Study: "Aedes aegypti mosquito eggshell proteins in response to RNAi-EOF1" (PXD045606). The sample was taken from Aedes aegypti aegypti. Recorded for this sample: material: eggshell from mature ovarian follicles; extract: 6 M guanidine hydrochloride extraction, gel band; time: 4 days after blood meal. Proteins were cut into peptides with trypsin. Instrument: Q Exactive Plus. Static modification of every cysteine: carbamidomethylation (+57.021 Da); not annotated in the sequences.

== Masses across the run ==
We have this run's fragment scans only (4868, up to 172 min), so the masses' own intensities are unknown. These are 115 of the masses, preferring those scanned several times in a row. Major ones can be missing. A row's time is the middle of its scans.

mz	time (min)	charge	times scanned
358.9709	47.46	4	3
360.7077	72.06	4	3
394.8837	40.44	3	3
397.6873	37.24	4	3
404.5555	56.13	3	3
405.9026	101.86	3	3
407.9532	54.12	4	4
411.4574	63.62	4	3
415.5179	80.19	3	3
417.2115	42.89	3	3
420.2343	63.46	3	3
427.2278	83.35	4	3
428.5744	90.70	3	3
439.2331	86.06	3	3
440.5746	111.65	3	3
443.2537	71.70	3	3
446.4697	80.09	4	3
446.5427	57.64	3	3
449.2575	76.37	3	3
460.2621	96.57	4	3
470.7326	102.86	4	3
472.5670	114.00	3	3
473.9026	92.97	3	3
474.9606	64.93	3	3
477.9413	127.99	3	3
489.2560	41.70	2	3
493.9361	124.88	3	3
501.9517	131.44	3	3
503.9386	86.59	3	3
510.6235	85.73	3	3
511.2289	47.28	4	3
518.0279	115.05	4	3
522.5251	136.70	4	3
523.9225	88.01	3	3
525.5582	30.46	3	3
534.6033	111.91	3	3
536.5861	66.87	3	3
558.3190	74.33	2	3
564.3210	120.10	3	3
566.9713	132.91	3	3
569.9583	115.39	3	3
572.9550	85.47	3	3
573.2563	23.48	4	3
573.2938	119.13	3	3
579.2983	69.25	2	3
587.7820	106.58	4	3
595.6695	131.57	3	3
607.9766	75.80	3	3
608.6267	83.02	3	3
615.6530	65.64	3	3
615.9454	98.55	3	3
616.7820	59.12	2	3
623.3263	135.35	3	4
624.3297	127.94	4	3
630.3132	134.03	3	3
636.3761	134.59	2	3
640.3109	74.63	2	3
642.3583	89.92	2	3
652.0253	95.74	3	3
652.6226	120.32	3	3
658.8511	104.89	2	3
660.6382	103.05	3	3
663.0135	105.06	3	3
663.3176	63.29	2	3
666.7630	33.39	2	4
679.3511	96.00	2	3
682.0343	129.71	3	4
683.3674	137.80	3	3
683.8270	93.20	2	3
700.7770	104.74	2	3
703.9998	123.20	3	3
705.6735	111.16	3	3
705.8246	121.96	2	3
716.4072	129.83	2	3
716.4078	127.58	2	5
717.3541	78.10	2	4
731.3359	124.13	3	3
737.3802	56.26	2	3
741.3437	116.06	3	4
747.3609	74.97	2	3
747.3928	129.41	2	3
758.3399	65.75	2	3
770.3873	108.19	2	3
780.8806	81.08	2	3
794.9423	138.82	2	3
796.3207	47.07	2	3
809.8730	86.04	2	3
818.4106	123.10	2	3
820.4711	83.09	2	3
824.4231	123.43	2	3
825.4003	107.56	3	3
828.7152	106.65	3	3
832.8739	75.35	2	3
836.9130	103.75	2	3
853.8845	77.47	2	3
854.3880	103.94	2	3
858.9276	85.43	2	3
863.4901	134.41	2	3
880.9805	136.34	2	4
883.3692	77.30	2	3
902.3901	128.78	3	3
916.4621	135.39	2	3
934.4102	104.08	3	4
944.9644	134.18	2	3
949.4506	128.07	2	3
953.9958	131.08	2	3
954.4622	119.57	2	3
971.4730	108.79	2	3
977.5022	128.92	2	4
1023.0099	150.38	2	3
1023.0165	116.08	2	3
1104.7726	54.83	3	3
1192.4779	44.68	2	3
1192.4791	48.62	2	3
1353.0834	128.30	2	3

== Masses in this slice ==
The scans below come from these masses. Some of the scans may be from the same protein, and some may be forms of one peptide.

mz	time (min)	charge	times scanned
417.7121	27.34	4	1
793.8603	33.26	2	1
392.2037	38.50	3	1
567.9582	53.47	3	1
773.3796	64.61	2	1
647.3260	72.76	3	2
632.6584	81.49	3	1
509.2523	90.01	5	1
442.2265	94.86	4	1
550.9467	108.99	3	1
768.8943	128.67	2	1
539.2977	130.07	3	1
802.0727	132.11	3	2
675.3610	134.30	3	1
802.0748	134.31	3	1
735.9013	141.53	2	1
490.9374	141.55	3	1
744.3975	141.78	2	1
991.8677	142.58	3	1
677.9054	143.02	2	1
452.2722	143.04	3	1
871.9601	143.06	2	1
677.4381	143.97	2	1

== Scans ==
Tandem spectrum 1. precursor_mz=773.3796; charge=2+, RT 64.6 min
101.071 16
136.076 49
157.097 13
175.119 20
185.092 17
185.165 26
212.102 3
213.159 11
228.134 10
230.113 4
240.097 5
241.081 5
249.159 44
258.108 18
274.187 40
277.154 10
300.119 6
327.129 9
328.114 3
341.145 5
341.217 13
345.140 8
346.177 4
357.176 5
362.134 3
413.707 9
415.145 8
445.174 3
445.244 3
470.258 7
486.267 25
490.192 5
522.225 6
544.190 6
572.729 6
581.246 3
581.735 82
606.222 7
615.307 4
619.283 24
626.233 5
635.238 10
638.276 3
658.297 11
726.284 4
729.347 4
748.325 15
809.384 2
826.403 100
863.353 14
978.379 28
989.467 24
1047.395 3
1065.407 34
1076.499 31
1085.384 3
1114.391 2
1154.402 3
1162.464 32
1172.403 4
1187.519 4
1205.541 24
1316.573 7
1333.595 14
Ions assigned: y1 175.119, y2 274.187, y4 486.267, y5 615.307, y6 729.347, y7 826.403, y7 2+ 413.707, y8 989.467, y9 1076.499, y10 1205.541, y11 1333.595, b2 213.159, b3 341.217, b4 470.258, y7-NH3 809.384, y11-NH3 1316.573, y11-H2O 2+ 658.297, a2 185.165, internal PN 212.102, internal VQ 228.134, internal QE-CO 230.113, internal QE-H2O 240.097, internal QE 258.108, internal QES-H2O 327.129, internal PNE 341.145, internal QES 345.140, internal VQE 357.176, immonium Q 101.071, immonium Y 136.076
Top hit: IVQESYPNEPDVR
Assignment confidence: almost certain

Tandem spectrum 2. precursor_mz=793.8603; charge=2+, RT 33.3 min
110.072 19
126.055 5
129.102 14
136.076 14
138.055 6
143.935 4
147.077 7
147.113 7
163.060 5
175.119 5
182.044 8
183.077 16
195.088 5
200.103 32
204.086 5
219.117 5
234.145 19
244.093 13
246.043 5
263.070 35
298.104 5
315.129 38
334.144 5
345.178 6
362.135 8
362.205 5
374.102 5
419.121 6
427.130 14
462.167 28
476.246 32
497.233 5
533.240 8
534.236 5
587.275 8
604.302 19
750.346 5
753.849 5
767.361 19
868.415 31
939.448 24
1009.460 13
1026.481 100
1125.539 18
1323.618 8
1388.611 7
Ions assigned: y1 147.113, y2 234.145, y3 362.205, y4 476.246, y5 604.302, y6 767.361, y7 868.415, y8 939.448, y9 1026.481, y10 1125.539, b2 200.103, b3 315.129, b4 462.167, y1-H2O 129.102, y3-NH3 345.178, y5-NH3 587.275, y6-NH3 750.346, y9-NH3 1009.460, y12-CH4SO 1323.618, b2-NH3 183.077, b3-NH3 298.104, b5-CH4SO 497.233, internal QD 244.093, internal DM[Oxidation] 263.070, internal M[Oxidation]VS 334.144, internal DM[Oxidation]V 362.135, immonium Y 136.076
Top hit: AQDM[Oxidation]VSATYQNQSK
Assignment confidence: almost certain

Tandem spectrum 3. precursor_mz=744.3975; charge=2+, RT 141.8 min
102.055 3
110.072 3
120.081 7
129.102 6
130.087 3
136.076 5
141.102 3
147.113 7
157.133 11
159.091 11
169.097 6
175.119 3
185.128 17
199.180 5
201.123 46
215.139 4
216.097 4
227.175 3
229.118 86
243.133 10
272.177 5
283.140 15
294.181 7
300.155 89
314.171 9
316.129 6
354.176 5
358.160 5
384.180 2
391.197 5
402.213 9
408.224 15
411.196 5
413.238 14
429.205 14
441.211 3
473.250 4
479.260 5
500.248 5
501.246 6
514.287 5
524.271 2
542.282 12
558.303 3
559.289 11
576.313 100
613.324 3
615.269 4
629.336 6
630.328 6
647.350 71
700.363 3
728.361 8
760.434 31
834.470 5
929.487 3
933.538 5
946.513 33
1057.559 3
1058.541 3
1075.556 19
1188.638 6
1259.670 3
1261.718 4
Ions assigned: y1 147.113, y2 294.181, y3 408.224, y4 479.260, y5 576.313, y6 647.350, y7 760.434, y8 946.513, y9 1075.556, y10 1188.638, y11 1259.670, b2 229.118, b3 300.155, b4 413.238, b5 542.282, b6 728.361, y1-H2O 129.102, y1-NH3 130.087, y3-NH3 391.197, y5-NH3 559.289, y6-NH3 630.328, y8-NH3 929.487, b5-H2O 524.271, a2 201.123, a5 514.287, a6 700.363, internal AP-CO 141.102, internal LA-CO 157.133, internal AP 169.097, internal LA 185.128, internal LE-CO 215.139, internal LE 243.133, internal PAN 283.140, internal ALE 314.171, internal EW 316.129, internal APAN 354.176, internal ALEW 500.248, immonium E 102.055, immonium F 120.081, immonium W 159.091
Top hit: DLALEWIAPANFK
Assignment confidence: almost certain

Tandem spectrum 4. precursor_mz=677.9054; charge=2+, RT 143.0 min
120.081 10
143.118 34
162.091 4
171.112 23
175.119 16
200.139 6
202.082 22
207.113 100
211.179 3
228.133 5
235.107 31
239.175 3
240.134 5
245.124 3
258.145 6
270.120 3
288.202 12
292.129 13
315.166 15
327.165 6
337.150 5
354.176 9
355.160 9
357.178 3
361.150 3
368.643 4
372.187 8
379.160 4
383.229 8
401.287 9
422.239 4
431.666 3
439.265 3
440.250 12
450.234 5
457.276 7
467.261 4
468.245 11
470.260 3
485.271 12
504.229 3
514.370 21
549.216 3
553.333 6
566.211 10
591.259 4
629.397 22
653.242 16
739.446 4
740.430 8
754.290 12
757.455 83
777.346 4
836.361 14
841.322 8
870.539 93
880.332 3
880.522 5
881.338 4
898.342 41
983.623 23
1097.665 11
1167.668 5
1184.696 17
Ions assigned: y1 175.119, y2 288.202, y3 401.287, y4 514.370, y5 629.397, y6 757.455, y7 870.539, y8 983.623, y9 1097.665, y10 1184.696, b2 171.112, b3 258.145, b4 372.187, b5 485.271, y6-H2O 739.446, y6-NH3 740.430, y10-NH3 1167.668, b3-H2O 240.134, b4-H2O 354.176, b4-NH3 355.160, b5-H2O 467.261, b5-NH3 468.245, a2 143.118, a5 457.276, internal NL-CO 200.139, internal SN 202.082, internal NL 228.133, internal LSN 315.166, internal IQD 357.178, internal LIQD 470.260
Top hit: GLSNLIQDLILR
Assignment confidence: almost certain

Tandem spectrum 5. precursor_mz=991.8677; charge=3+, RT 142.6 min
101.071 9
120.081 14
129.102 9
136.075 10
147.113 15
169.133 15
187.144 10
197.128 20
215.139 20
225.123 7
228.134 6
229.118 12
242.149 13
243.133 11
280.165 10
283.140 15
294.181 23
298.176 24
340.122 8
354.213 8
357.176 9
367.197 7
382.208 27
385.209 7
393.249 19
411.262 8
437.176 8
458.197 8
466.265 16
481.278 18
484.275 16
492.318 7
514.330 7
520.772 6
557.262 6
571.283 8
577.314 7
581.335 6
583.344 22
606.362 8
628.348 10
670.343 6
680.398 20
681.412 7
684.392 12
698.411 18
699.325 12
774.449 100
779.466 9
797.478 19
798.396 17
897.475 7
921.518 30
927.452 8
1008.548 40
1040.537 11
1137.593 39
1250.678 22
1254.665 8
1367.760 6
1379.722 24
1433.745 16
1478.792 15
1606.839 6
Ions assigned: y1 147.113, y2 294.181, y3 393.249, y3 2+ 197.128, y4 492.318, y5 606.362, y7 774.449, y8 921.518, y9 1008.548, y10 1137.593, y11 1250.678, y12 1379.722, y13 1478.792, y14 1606.839, b2 215.139, b4 411.262, b7 698.411, b8 797.478, b13 1254.665, b14 1367.760, y1-H2O 129.102, b6-H2O 581.335, b7-H2O 680.398, b8-H2O 779.466, a2 187.144, internal EI-H2O 225.123, internal QV 228.134, internal VE 229.118, internal QL 242.149, internal EI 243.133, internal TPV-H2O 280.165, internal PAN 283.140, internal TPV 298.176, internal QVE 357.176, internal PANV 382.208, internal PVTS 385.209, internal PANVV 481.278, internal PVTSV 484.275, internal PVTSVV 583.344, internal PANVVF 628.348, immonium Q 101.071, immonium F 120.081
Top hit: ITPVTSVVGSGQQLQVEIESFPANVVFK
Assignment confidence: almost certain

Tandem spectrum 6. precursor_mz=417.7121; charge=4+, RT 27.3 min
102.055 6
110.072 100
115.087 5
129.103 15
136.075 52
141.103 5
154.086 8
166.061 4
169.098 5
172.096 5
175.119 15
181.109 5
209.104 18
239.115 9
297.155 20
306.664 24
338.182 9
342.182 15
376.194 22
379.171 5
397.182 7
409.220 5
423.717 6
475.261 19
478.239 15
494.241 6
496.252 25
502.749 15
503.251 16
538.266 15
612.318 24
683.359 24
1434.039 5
Ions assigned: y1 175.119, y3 376.194, y4 475.261, y5 612.318, y5 2+ 306.664, y6 683.359, y6 2+ 342.182, y7 2+ 423.717, y9 2+ 502.749, y10 2+ 538.266, b3 338.182, b4 409.220, b5 496.252, b6 2+ 297.155, y9-NH3 2+ 494.241, b5-H2O 478.239, internal PA-CO 141.103, internal PA 169.098, internal HA-CO 181.109, internal HA 209.104, internal TH 239.115, internal THAS 397.182, immonium H 110.072, immonium Y 136.075, y9 2+ iso1 503.251
Top hit: VTHASPAGTYAHVSNR
Assignment confidence: almost certain

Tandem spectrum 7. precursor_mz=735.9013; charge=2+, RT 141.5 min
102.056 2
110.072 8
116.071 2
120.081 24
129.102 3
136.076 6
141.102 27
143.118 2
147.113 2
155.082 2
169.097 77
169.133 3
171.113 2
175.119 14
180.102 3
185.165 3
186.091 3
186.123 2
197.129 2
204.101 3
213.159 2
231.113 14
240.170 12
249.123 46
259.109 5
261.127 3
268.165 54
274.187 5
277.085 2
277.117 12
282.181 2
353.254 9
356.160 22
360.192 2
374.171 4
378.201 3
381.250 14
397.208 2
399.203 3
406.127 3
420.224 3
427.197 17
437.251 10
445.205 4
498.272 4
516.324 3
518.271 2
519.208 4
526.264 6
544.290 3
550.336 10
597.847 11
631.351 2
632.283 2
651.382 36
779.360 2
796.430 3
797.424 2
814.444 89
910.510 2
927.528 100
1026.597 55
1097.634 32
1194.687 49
Ions assigned: y1 175.119, y2 274.187, y3 437.251, y4 550.336, y5 651.382, y6 814.444, y7 927.528, y8 1026.597, y9 1097.634, y10 1194.687, y10 2+ 597.847, b2 277.117, b3 374.171, b4 445.205, y3-NH3 420.224, y6-H2O 796.430, y6-NH3 797.424, y7-NH3 910.510, b2-H2O 259.109, b3-H2O 356.160, b4-H2O 427.197, b5-H2O 526.264, a1 102.056, a2 249.123, internal PA-CO 141.102, internal AV-CO 143.118, internal PA 169.097, internal AV 171.113, internal VL-CO 185.165, internal VL 213.159, internal PAV 268.165, internal LYT-H2O 360.192, internal LYT 378.201, internal PAVL 381.250, immonium F 120.081, immonium Y 136.076
Top hit: EFPAVLYTLYVR
Assignment confidence: almost certain
Probable second peptide in the scan: IM[Oxidation]EEIFINGPVQAAFHTYLDLHAYK/4 at m/z 734.87, with y1 147.113, b2 261.127, y4 518.271, b4 519.208, y5 631.351, b6 779.360

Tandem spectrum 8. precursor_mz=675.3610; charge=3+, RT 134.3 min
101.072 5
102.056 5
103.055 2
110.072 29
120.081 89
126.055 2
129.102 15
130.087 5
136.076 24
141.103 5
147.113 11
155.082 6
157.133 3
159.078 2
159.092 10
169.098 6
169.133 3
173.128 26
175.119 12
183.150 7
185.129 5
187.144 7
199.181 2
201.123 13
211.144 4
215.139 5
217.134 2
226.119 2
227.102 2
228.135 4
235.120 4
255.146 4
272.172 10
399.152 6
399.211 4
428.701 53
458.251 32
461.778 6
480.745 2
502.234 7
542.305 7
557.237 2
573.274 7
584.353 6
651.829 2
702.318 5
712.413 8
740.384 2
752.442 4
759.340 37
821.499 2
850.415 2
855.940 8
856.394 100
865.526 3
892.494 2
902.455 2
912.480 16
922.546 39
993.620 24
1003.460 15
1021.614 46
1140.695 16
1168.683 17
Ions assigned: y1 175.119, y2 272.172, y3 458.251, y4 573.274, y5 702.318, y6 759.340, y7 856.394, y7 2+ 428.701, y8 1003.460, y8 2+ 502.234, y15 2+ 855.940, y16 2+ 912.480, b2 201.123, b5 584.353, b7 752.442, b8 865.526, b9 922.546, b9 2+ 461.778, b10 1021.614, b11 1168.683, y2-NH3 255.146, a2 173.128, a10 993.620, a11 1140.695, internal PA-CO 141.103, internal PG 155.082, internal AL-CO 157.133, internal PA 169.098, internal AL 185.129, internal IN 228.135, internal PGED 399.152, immonium E 102.056, immonium F 120.081, immonium W 159.092
Top hit: SLINRPALGVFPGEDWPR
Assignment confidence: almost certain

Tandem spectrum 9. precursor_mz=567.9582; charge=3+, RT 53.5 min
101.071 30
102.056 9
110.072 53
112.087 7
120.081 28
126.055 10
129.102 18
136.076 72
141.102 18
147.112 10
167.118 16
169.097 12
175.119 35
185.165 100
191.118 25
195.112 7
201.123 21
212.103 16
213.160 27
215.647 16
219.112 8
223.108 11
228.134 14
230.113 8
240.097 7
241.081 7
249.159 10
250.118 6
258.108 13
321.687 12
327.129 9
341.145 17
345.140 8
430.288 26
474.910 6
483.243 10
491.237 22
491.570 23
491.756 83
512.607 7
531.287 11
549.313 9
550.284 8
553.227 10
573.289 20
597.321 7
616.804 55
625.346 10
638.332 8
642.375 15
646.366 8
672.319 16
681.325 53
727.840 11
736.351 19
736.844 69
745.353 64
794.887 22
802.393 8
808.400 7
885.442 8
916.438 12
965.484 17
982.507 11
Compared with scan 1, this peptide measures about 156.11 Da heavier. Shared peaks include that scan's b2 and y1. Moved by the same mass, divided by the ion's charge: scan 1's y2 to 430.288 (y3 here), y7 to 982.507 (y8 here), y7 2+ to 491.756 (y8 2+ here).
Ions assigned: y1 175.119, y3 430.288, y3 2+ 215.647, y5 2+ 321.687, y8 982.507, y8 2+ 491.756, y9 2+ 573.289, y10 2+ 616.804, y11 2+ 681.325, y12 2+ 745.353, y13 2+ 794.887, b2 213.160, y5-NH3 625.346, y8-NH3 965.484, y8-NH3 2+ 483.243, y11-H2O 2+ 672.319, y12-H2O 2+ 736.351, y12-NH3 2+ 736.844, a2 185.165, internal PN 212.103, internal VQ 228.134, internal QE-CO 230.113, internal QE-H2O 240.097, internal QE 258.108, internal QES-H2O 327.129, internal PNE 341.145, internal QES 345.140, internal PNEPD 553.227, immonium Q 101.071, immonium E 102.056, immonium R-NH3 112.087, immonium Y 136.076
Top hit: IVQESYPNEPDVRR
Assignment confidence: almost certain

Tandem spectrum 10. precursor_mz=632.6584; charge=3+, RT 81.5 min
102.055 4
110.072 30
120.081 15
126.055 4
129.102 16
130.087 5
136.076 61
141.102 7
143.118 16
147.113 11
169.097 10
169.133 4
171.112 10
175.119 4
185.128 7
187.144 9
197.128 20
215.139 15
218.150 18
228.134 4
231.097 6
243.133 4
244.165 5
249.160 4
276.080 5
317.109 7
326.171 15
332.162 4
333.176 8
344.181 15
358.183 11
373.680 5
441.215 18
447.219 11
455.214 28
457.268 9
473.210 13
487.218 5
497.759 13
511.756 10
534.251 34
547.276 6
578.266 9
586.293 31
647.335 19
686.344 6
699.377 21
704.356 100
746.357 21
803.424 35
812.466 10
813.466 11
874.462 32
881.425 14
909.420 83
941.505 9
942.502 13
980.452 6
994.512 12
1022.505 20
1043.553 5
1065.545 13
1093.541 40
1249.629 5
Ions assigned: y1 147.113, y2 218.150, y3 333.176, y4 447.219, y5 534.251, y6 647.335, y7 704.356, y8 803.424, y9 874.462, b5 578.266, b7 746.357, b7 2+ 373.680, b8 909.420, b8 2+ 455.214, b9 1022.505, b9 2+ 511.756, b10 1093.541, b10 2+ 547.276, b12 1249.629, y1-H2O 129.102, y1-NH3 130.087, y7-H2O 686.344, a8 881.425, a9 994.512, a10 1065.545, internal PA-CO 141.102, internal AV-CO 143.118, internal PA 169.097, internal AV 171.112, internal IA 185.128, internal AVG 228.134, internal SND 317.109, internal PAY 332.162, immonium Y 136.076
Top hit: SGYNRPAYIAVGLSNDAK
Assignment confidence: almost certain

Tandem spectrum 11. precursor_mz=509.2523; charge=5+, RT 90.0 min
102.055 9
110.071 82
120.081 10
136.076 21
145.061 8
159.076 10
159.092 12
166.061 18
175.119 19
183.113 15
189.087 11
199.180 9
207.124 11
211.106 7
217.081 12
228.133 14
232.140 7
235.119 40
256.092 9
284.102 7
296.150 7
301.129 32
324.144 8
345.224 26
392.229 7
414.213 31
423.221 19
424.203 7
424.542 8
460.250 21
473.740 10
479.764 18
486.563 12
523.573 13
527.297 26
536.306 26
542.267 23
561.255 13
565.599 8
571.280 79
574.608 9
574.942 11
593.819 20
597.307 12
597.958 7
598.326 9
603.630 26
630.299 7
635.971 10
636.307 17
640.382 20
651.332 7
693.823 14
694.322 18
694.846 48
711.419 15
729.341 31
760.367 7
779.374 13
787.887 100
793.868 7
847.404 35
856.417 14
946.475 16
Ions assigned: y1 175.119, y2 232.140, y3 345.224, y4 460.250, y5 597.307, y6 760.367, y7 847.404, y7 2+ 424.203, y8 946.475, y8 2+ 473.740, y9 2+ 542.267, y11 3+ 424.542, y12 2+ 693.823, y13 2+ 729.341, y13 3+ 486.563, y14 2+ 793.868, b2 301.129, b3 414.213, b4 527.297, b5 640.382, b6 711.419, internal GS 145.061, internal TG 159.076, internal ST 189.087, internal SE 217.081, immonium E 102.055, immonium H 110.071, immonium Y 136.076, y12 2+ iso1 694.322
Top hit: YHLLLATGSEADSTHVSYHDIGR
Assignment confidence: almost certain

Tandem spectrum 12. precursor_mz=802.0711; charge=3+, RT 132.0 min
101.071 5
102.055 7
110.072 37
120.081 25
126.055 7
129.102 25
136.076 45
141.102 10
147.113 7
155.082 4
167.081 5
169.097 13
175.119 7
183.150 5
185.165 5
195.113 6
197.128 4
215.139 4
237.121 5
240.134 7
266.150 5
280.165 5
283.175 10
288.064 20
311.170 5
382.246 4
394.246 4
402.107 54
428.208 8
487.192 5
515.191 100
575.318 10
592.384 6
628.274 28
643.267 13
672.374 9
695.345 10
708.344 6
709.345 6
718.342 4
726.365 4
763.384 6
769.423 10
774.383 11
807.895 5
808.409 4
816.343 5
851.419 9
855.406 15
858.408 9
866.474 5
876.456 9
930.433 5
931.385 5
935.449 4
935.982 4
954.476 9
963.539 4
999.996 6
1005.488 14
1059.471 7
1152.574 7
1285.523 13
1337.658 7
Ions assigned: y1 147.113, y7 763.384, y8 876.456, y10 1152.574, y12 1337.658, b6 726.365, b7 855.406, b7 2+ 428.208, b8 954.476, y1-H2O 129.102, b6-NH3 709.345, immonium Q 101.071, immonium E 102.055, immonium F 120.081
Top hit: NRFPPNEVLGQFELTDESAIK
Assignment confidence: highly likely

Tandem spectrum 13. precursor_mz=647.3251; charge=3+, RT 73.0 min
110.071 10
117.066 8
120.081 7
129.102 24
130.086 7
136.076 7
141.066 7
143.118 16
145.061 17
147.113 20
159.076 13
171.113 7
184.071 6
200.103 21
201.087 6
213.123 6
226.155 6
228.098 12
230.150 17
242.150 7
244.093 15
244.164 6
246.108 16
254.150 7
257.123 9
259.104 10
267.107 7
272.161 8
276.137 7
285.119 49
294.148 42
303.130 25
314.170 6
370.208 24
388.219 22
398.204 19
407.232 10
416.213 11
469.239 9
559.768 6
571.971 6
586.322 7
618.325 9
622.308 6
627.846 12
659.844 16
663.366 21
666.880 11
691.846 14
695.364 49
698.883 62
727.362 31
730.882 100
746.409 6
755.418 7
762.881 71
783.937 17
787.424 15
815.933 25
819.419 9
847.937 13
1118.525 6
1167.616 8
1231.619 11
Ions assigned: y1 147.113, y2 294.148, b2 242.150, y1-H2O 129.102, y1-NH3 130.086, y2-CH4SO 230.150, y2-H2O 276.137, immonium Y 136.076
Top hit: LQVAM[Oxidation]AEIPYIWSQM[Oxidation]K
Assignment confidence: about even

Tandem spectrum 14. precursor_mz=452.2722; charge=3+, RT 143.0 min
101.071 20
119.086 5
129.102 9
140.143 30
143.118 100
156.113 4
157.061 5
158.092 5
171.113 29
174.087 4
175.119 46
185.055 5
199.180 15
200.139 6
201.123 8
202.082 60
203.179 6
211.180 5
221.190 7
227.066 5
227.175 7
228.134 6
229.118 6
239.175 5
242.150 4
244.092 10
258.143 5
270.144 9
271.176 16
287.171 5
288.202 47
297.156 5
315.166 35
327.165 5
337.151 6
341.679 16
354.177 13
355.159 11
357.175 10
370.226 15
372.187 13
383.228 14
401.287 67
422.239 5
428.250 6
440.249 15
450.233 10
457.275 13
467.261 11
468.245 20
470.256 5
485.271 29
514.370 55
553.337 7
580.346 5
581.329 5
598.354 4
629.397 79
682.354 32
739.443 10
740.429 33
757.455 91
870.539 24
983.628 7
Same neutral mass as scan 4, at another charge and at about the same time. The peaks in common include that scan's y1, y2, y3, y4, y5, y6, y7 and y8.
Ions assigned: y1 175.119, y2 288.202, y3 401.287, y4 514.370, y5 629.397, y6 757.455, y7 870.539, y8 983.628, b2 171.113, b3 258.143, b4 372.187, b5 485.271, b6 598.354, y1-NH3 158.092, y2-NH3 271.176, y6-H2O 739.443, y6-NH3 740.429, y6-H2O 2+ 370.226, b4-H2O 354.177, b4-NH3 355.159, b5-H2O 467.261, b5-NH3 468.245, b6-H2O 580.346, b6-NH3 581.329, a2 143.118, a5 457.275, internal SN-CO 174.087, internal LI-CO 199.180, internal NL-CO 200.139, internal LS 201.123, internal SN 202.082, internal LI 227.175, internal NL 228.134, internal DL 229.118, internal IQ 242.150, internal QD 244.092, internal LSN-H2O 297.156, internal LSN 315.166, internal IQD 357.175, internal LSNL 428.250, immonium Q 101.071
Top hit: GLSNLIQDLILR
Assignment confidence: almost certain

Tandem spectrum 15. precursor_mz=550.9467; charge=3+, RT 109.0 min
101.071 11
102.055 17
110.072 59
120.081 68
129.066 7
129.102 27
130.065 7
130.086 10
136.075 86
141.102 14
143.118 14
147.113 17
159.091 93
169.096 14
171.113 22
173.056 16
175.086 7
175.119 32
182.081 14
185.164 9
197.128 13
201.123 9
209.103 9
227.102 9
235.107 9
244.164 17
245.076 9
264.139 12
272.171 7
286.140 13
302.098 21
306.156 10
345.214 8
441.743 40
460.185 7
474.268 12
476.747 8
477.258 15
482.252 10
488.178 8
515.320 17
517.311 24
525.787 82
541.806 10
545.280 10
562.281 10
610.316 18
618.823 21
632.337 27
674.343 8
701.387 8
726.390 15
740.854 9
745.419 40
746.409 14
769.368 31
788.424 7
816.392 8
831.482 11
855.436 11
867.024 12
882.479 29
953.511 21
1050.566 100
Ions assigned: y1 175.119, y4 517.311, y5 632.337, y6 745.419, y7 882.479, y7 2+ 441.743, y8 953.511, y8 2+ 477.258, y9 1050.566, y9 2+ 525.787, y10 2+ 618.823, y12 2+ 740.854, y13 2+ 769.368, b2 171.113, b3 286.140, y10-NH3 2+ 610.316, y11-H2O 2+ 674.343, a2 143.118, internal PA-CO 141.102, internal PA 169.096, internal GD 173.056, internal AH 209.103, internal DE 245.076, internal GDE 302.098, internal PAH 306.156, internal GDEW 488.178, immonium Q 101.071, immonium E 102.055, immonium H 110.072, immonium W 159.091
Top hit: IGDEWPAHLDQLTR
Assignment confidence: almost certain

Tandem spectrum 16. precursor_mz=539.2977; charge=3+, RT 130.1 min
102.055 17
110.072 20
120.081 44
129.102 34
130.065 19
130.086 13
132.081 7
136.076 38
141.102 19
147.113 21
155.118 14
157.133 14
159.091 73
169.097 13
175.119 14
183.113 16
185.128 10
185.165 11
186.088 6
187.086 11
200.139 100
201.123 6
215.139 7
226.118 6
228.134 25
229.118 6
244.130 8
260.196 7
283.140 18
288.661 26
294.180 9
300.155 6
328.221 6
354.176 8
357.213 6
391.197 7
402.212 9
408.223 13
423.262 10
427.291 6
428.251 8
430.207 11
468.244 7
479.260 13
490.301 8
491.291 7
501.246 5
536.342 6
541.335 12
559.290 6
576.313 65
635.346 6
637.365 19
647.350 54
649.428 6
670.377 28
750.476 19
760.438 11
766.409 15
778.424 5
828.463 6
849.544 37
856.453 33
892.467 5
Against scan 3, the neutral mass is about 128.09 Da heavier. Shared peaks include scan 3's y1, y2, y3, y4, y5, y6 and y7. Shifted by that mass: that scan's b2 to 357.213 (b3 here), b3 to 428.251 (b4 here), b4 to 541.335 (b5 here), b5 to 670.377 (b6 here), b6 to 856.453 (b7 here).
Ions assigned: y1 147.113, y2 294.180, y3 408.223, y4 479.260, y5 576.313, y5 2+ 288.661, y6 647.350, y7 760.438, b2 244.130, b3 357.213, b4 428.251, b5 541.335, b6 670.377, b7 856.453, y1-H2O 129.102, y1-NH3 130.086, y3-NH3 391.197, y5-NH3 559.290, b2-H2O 226.118, a7 828.463, internal AP-CO 141.102, internal LA-CO 157.133, internal AP 169.097, internal LA 185.128, internal AN 186.088, internal DL-CO 201.123, internal DL 229.118, internal PAN 283.140, internal DLA 300.155, internal APAN 354.176, internal PANF 430.207, immonium E 102.055, immonium F 120.081, immonium W 159.091
Top hit: KDLALEWIAPANFK
Assignment confidence: almost certain

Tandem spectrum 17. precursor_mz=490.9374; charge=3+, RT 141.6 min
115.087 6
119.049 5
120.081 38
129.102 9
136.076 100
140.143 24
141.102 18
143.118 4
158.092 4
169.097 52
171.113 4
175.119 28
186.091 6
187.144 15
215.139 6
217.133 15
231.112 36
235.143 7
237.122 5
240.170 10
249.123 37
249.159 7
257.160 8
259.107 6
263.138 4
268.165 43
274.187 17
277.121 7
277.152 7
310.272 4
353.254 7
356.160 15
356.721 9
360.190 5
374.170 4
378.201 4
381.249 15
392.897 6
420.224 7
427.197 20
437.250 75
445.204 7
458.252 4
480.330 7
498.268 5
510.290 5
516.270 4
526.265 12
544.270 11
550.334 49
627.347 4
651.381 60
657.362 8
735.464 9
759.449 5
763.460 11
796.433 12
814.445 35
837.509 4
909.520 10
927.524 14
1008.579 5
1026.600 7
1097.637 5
Same neutral mass as scan 7, in a different charge state and at about the same time. The peaks in common include scan 7's y2, y3, y4, y5, y6, y7, y8 and y9.
Ions assigned: y1 175.119, y2 274.187, y3 437.250, y4 550.334, y5 651.381, y6 814.445, y7 927.524, y8 1026.600, y9 1097.637, b2 277.121, b3 374.170, b4 445.204, b5 544.270, b6 657.362, y1-NH3 158.092, y2-NH3 257.160, y3-NH3 420.224, y6-H2O 796.433, y7-H2O 909.520, y8-H2O 1008.579, b2-H2O 259.107, b3-H2O 356.160, b4-H2O 427.197, b5-H2O 526.265, a2 249.123, internal PA-CO 141.102, internal AV-CO 143.118, internal PA 169.097, internal AV 171.113, internal TL-CO 187.144, internal TL 215.139, internal YV-CO 235.143, internal LY-CO 249.159, internal YV 263.138, internal PAV 268.165, internal LY 277.152, internal LYT-H2O 360.190, internal LYT 378.201, internal PAVL 381.249, immonium F 120.081, immonium Y 136.076
Top hit: EFPAVLYTLYVR
Assignment confidence: almost certain

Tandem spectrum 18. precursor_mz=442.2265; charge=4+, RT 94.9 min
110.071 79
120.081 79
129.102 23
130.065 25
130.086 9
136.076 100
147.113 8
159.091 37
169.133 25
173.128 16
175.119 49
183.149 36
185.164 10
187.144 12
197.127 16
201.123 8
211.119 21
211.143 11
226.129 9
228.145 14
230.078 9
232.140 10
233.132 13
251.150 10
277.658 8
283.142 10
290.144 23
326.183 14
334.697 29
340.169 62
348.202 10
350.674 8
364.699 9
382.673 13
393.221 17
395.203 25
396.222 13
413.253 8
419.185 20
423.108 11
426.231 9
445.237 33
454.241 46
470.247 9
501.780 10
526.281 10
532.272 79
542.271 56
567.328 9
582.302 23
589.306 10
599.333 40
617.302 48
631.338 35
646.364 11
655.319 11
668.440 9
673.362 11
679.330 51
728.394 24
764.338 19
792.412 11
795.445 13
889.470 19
Ions assigned: y1 175.119, y2 232.140, y3 395.203, y4 542.271, y5 679.330, y5 2+ 340.169, y6 792.412, y7 889.470, y7 2+ 445.237, y8 2+ 501.780, b2 228.145, b4 454.241, b5 617.302, b6 764.338, b6 2+ 382.673, b2-NH3 211.119, a5 589.306, internal IP-CO 183.149, internal IP 211.143, internal IH 251.150, internal PIH 348.202, immonium H 110.071, immonium F 120.081, immonium Y 136.076
Top hit: ARPEYM[Oxidation]IPIHFYGR
Assignment confidence: almost certain

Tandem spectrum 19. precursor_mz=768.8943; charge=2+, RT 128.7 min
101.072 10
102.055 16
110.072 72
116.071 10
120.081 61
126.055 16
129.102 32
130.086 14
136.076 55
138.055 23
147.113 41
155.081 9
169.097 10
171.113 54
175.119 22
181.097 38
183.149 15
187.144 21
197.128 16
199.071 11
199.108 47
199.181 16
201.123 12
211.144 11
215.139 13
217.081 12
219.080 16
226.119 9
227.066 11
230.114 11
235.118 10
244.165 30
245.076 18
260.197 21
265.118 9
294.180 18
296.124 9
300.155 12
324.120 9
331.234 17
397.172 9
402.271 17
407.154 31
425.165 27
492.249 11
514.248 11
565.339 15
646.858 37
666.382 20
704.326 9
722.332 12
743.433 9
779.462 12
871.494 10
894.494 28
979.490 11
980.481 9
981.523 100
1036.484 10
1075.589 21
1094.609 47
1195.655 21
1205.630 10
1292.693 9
Ions assigned: y1 147.113, y2 260.197, y3 331.234, y4 402.271, y5 565.339, y6 666.382, y7 779.462, y8 894.494, y9 981.523, y10 1094.609, y11 1195.655, y12 2+ 646.858, b2 245.076, y1-H2O 129.102, y1-NH3 130.086, b2-H2O 227.066, b3-H2O 324.120, b4-H2O 425.165, a1 102.055, a2 217.081, internal PT-CO 171.113, internal PT-H2O 181.097, internal TL-CO 187.144, internal TL-H2O 197.128, internal PT 199.108, internal LS 201.123, internal TL 215.139, internal TY 265.118, internal PTLSD 514.248, immonium Y 136.076
Top hit: EDPTLSDLTYAAIK
Assignment confidence: almost certain

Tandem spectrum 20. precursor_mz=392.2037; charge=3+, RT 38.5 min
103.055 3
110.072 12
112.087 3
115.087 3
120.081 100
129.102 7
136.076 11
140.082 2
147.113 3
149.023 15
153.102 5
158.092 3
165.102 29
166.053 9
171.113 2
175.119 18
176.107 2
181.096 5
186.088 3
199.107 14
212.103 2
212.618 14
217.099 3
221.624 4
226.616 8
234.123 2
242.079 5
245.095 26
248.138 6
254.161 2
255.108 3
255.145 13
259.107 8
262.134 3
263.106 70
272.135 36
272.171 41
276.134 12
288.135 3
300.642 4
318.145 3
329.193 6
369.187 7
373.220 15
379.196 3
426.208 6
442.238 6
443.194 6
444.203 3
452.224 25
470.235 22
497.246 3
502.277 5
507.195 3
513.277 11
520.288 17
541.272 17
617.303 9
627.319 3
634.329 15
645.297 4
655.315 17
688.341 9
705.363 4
Ions assigned: y1 175.119, y2 272.171, y3 373.220, y4 520.288, y5 634.329, y6 705.363, b2 272.135, b3 369.187, b4 470.235, b5 541.272, b6 655.315, b8 2+ 452.224, y1-NH3 158.092, y2-H2O 254.161, y2-NH3 255.145, y4-H2O 502.277, y5-NH3 617.303, y6-NH3 688.341, b2-NH3 255.108, b4-H2O 2+ 226.616, b5-H2O 2+ 262.134, a4 442.238, a5 513.277, a6 627.319, internal PT-CO 171.113, internal PT-H2O 181.096, internal AN 186.088, internal PT 199.107, immonium R-NH3 112.087, immonium F 120.081
Top hit: RDPTANFTPR
Assignment confidence: almost certain

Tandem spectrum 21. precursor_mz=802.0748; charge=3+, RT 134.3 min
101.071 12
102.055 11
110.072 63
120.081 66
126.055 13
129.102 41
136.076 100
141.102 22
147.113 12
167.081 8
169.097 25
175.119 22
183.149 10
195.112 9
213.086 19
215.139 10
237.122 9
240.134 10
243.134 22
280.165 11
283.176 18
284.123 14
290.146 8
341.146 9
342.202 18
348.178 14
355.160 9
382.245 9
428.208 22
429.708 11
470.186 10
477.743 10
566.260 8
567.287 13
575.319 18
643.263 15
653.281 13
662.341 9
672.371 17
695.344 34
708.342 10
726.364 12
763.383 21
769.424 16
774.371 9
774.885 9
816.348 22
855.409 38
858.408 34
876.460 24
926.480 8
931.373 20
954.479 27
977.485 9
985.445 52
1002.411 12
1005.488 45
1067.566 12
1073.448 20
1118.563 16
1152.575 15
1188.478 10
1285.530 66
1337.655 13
The same precursor as scan 12, but 2 min later. Recurring here: scan 12's b7, b7 2+, b8, y1, y7, y8, y10 and y12.
Ions assigned: y1 147.113, y6 662.341, y7 763.383, y8 876.460, y10 1152.575, y12 1337.655, b6 726.364, b7 855.409, b7 2+ 428.208, b8 954.479, b8 2+ 477.743, b9 1067.566, y1-H2O 129.102, a8 926.480, internal PNE 341.146, internal EVL 342.202, immonium Q 101.071, immonium E 102.055, immonium F 120.081
Top hit: NRFPPNEVLGQFELTDESAIK
Assignment confidence: highly likely

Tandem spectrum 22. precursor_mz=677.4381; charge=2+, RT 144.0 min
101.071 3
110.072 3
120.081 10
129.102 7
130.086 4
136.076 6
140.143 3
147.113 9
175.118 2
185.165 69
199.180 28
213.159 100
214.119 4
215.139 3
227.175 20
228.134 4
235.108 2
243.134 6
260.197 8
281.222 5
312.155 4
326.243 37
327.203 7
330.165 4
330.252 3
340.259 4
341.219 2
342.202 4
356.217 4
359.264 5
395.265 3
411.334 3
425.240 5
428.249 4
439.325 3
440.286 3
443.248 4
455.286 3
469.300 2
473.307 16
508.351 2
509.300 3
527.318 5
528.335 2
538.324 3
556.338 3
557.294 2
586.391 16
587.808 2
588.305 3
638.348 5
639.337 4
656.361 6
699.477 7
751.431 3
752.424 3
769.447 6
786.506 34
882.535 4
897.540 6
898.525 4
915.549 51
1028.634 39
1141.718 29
Ions assigned: y1 147.113, y2 260.197, y3 359.264, y4 473.307, y5 586.391, y6 699.477, y7 786.506, y8 915.549, y9 1028.634, y10 1141.718, b2 213.159, b3 326.243, b4 439.325, y1-H2O 129.102, y1-NH3 130.086, y8-H2O 897.540, y8-NH3 898.525, a2 185.165, a4 411.334, internal LL-CO 199.180, internal NV 214.119, internal LE-CO 215.139, internal LL 227.175, internal LN 228.134, internal LE 243.134, internal LES-H2O 312.155, internal LNV 327.203, internal LES 330.165, internal LLL 340.259, internal ILN 341.219, internal LLE 356.217, internal SILN 428.249, internal ILNV 440.286, internal LLES 443.248, internal LLLE 469.300
Top hit: VLLLESILNVIK
Assignment confidence: almost certain

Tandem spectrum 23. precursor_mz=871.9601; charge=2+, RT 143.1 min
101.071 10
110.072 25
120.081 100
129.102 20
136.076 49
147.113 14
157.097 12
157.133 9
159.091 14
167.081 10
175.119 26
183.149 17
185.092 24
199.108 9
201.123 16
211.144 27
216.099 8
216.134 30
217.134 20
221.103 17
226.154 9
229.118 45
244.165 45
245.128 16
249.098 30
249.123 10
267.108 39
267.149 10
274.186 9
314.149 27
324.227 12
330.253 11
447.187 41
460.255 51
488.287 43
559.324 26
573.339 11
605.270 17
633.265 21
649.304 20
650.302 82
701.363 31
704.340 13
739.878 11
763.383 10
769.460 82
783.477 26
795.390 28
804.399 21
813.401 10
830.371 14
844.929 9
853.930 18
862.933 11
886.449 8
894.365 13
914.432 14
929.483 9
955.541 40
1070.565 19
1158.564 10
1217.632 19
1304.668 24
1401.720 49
Ions assigned: y1 147.113, y2 244.165, y4 488.287, y5 559.324, y7 769.460, y8 955.541, y9 1070.565, y10 1217.632, y11 1304.668, y12 1401.720, y12 2+ 701.363, b2 229.118, y1-H2O 129.102, y2-H2O 226.154, a2 201.123, internal PSFD 447.187, internal PSFDW 633.265, immonium F 120.081, immonium W 159.091
Top hit: IDIPSFDWPIAPFPK
Assignment confidence: almost certain

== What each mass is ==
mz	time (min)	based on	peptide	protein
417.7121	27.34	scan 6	VTHASPAGTYAHVSNR	Alkaline phosphatase (A0A0P6JST2)
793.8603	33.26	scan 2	AQDM[Oxidation]VSATYQNQSK	Alpha-1,4 glucan phosphorylase (A0A1S4EWM7)
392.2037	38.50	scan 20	RDPTANFTPR	Alpha-1,4 glucan phosphorylase (A0A1S4EWM7)
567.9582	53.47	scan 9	IVQESYPNEPDVRR	AAEL001153-PA (Q17LZ7)
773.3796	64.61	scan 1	IVQESYPNEPDVR	AAEL001153-PA (Q17LZ7)
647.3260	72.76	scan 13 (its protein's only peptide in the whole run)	LQVAM[Oxidation]AEIPYIWSQM[Oxidation]K (only a guess)	AAEL008133-PA (Q16ZN7), if the peptide is right (rests on one peptide)
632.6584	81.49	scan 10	SGYNRPAYIAVGLSNDAK	AAEL006322-PA (Q176N7)
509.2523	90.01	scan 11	YHLLLATGSEADSTHVSYHDIGR	AAEL006322-PA (Q176N7)
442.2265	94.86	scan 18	ARPEYM[Oxidation]IPIHFYGR	Alpha-1,4 glucan phosphorylase (A0A1S4EWM7)
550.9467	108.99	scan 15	IGDEWPAHLDQLTR	Alpha-1,4 glucan phosphorylase (A0A1S4EWM7)
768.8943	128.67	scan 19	EDPTLSDLTYAAIK	Alkaline phosphatase (A0A0P6JST2)
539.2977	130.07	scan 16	KDLALEWIAPANFK	AAEL006322-PA (Q176N7)
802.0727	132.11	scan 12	NRFPPNEVLGQFELTDESAIK	AAEL006322-PA (Q176N7)
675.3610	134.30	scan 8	SLINRPALGVFPGEDWPR	(S)-3-amino-2-methylpropionate transaminase (A0A903UYQ9)
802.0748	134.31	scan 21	NRFPPNEVLGQFELTDESAIK	AAEL006322-PA (Q176N7)
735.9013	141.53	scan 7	EFPAVLYTLYVR	AAEL001153-PA (Q17LZ7)
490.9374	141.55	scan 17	EFPAVLYTLYVR	AAEL001153-PA (Q17LZ7)
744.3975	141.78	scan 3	DLALEWIAPANFK	AAEL006322-PA (Q176N7)
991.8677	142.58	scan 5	ITPVTSVVGSGQQLQVEIESFPANVVFK	AAEL006322-PA (Q176N7)
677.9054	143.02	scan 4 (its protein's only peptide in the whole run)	GLSNLIQDLILR	Uncharacterized protein (A0A6I8TG22) (rests on one peptide)
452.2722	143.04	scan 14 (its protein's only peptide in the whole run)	GLSNLIQDLILR	Uncharacterized protein (A0A6I8TG22) (rests on one peptide)
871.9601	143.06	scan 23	IDIPSFDWPIAPFPK	(S)-3-amino-2-methylpropionate transaminase (A0A903UYQ9)
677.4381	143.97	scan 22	VLLLESILNVIK	(S)-3-amino-2-methylpropionate transaminase (A0A903UYQ9)

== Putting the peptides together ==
- Scans 1, 7, 9 and 17: 3 peptides of AAEL001153-PA (AaeL_AAEL001153, Q17LZ7). These scans cover residues 45-58 and 178-189 of its 302 residues.
- Scans 2, 15, 18 and 20: 4 peptides of Alpha-1,4 glucan phosphorylase (AaeL_AAEL000703, A0A1S4EWM7). These scans cover residues 193-206, 508-521, 593-602 and 784-797 of its 845 residues.
- Scans 3, 5, 10, 11, 12, 16 and 21: 6 peptides of AAEL006322-PA (AaeL_AAEL006322, Q176N7). These scans cover residues 60-87, 95-115, 135-148, 259-276 and 352-374 of its 648 residues.
- Scans 6 and 19: 2 peptides of Alkaline phosphatase (5571448, A0A0P6JST2). These scans cover residues 214-229 and 347-360 of its 542 residues.
- Scans 8, 22 and 23: 3 peptides of (S)-3-amino-2-methylpropionate transaminase (5576553, A0A903UYQ9). These scans cover residues 118-135, 231-245 and 384-395 of its 495 residues.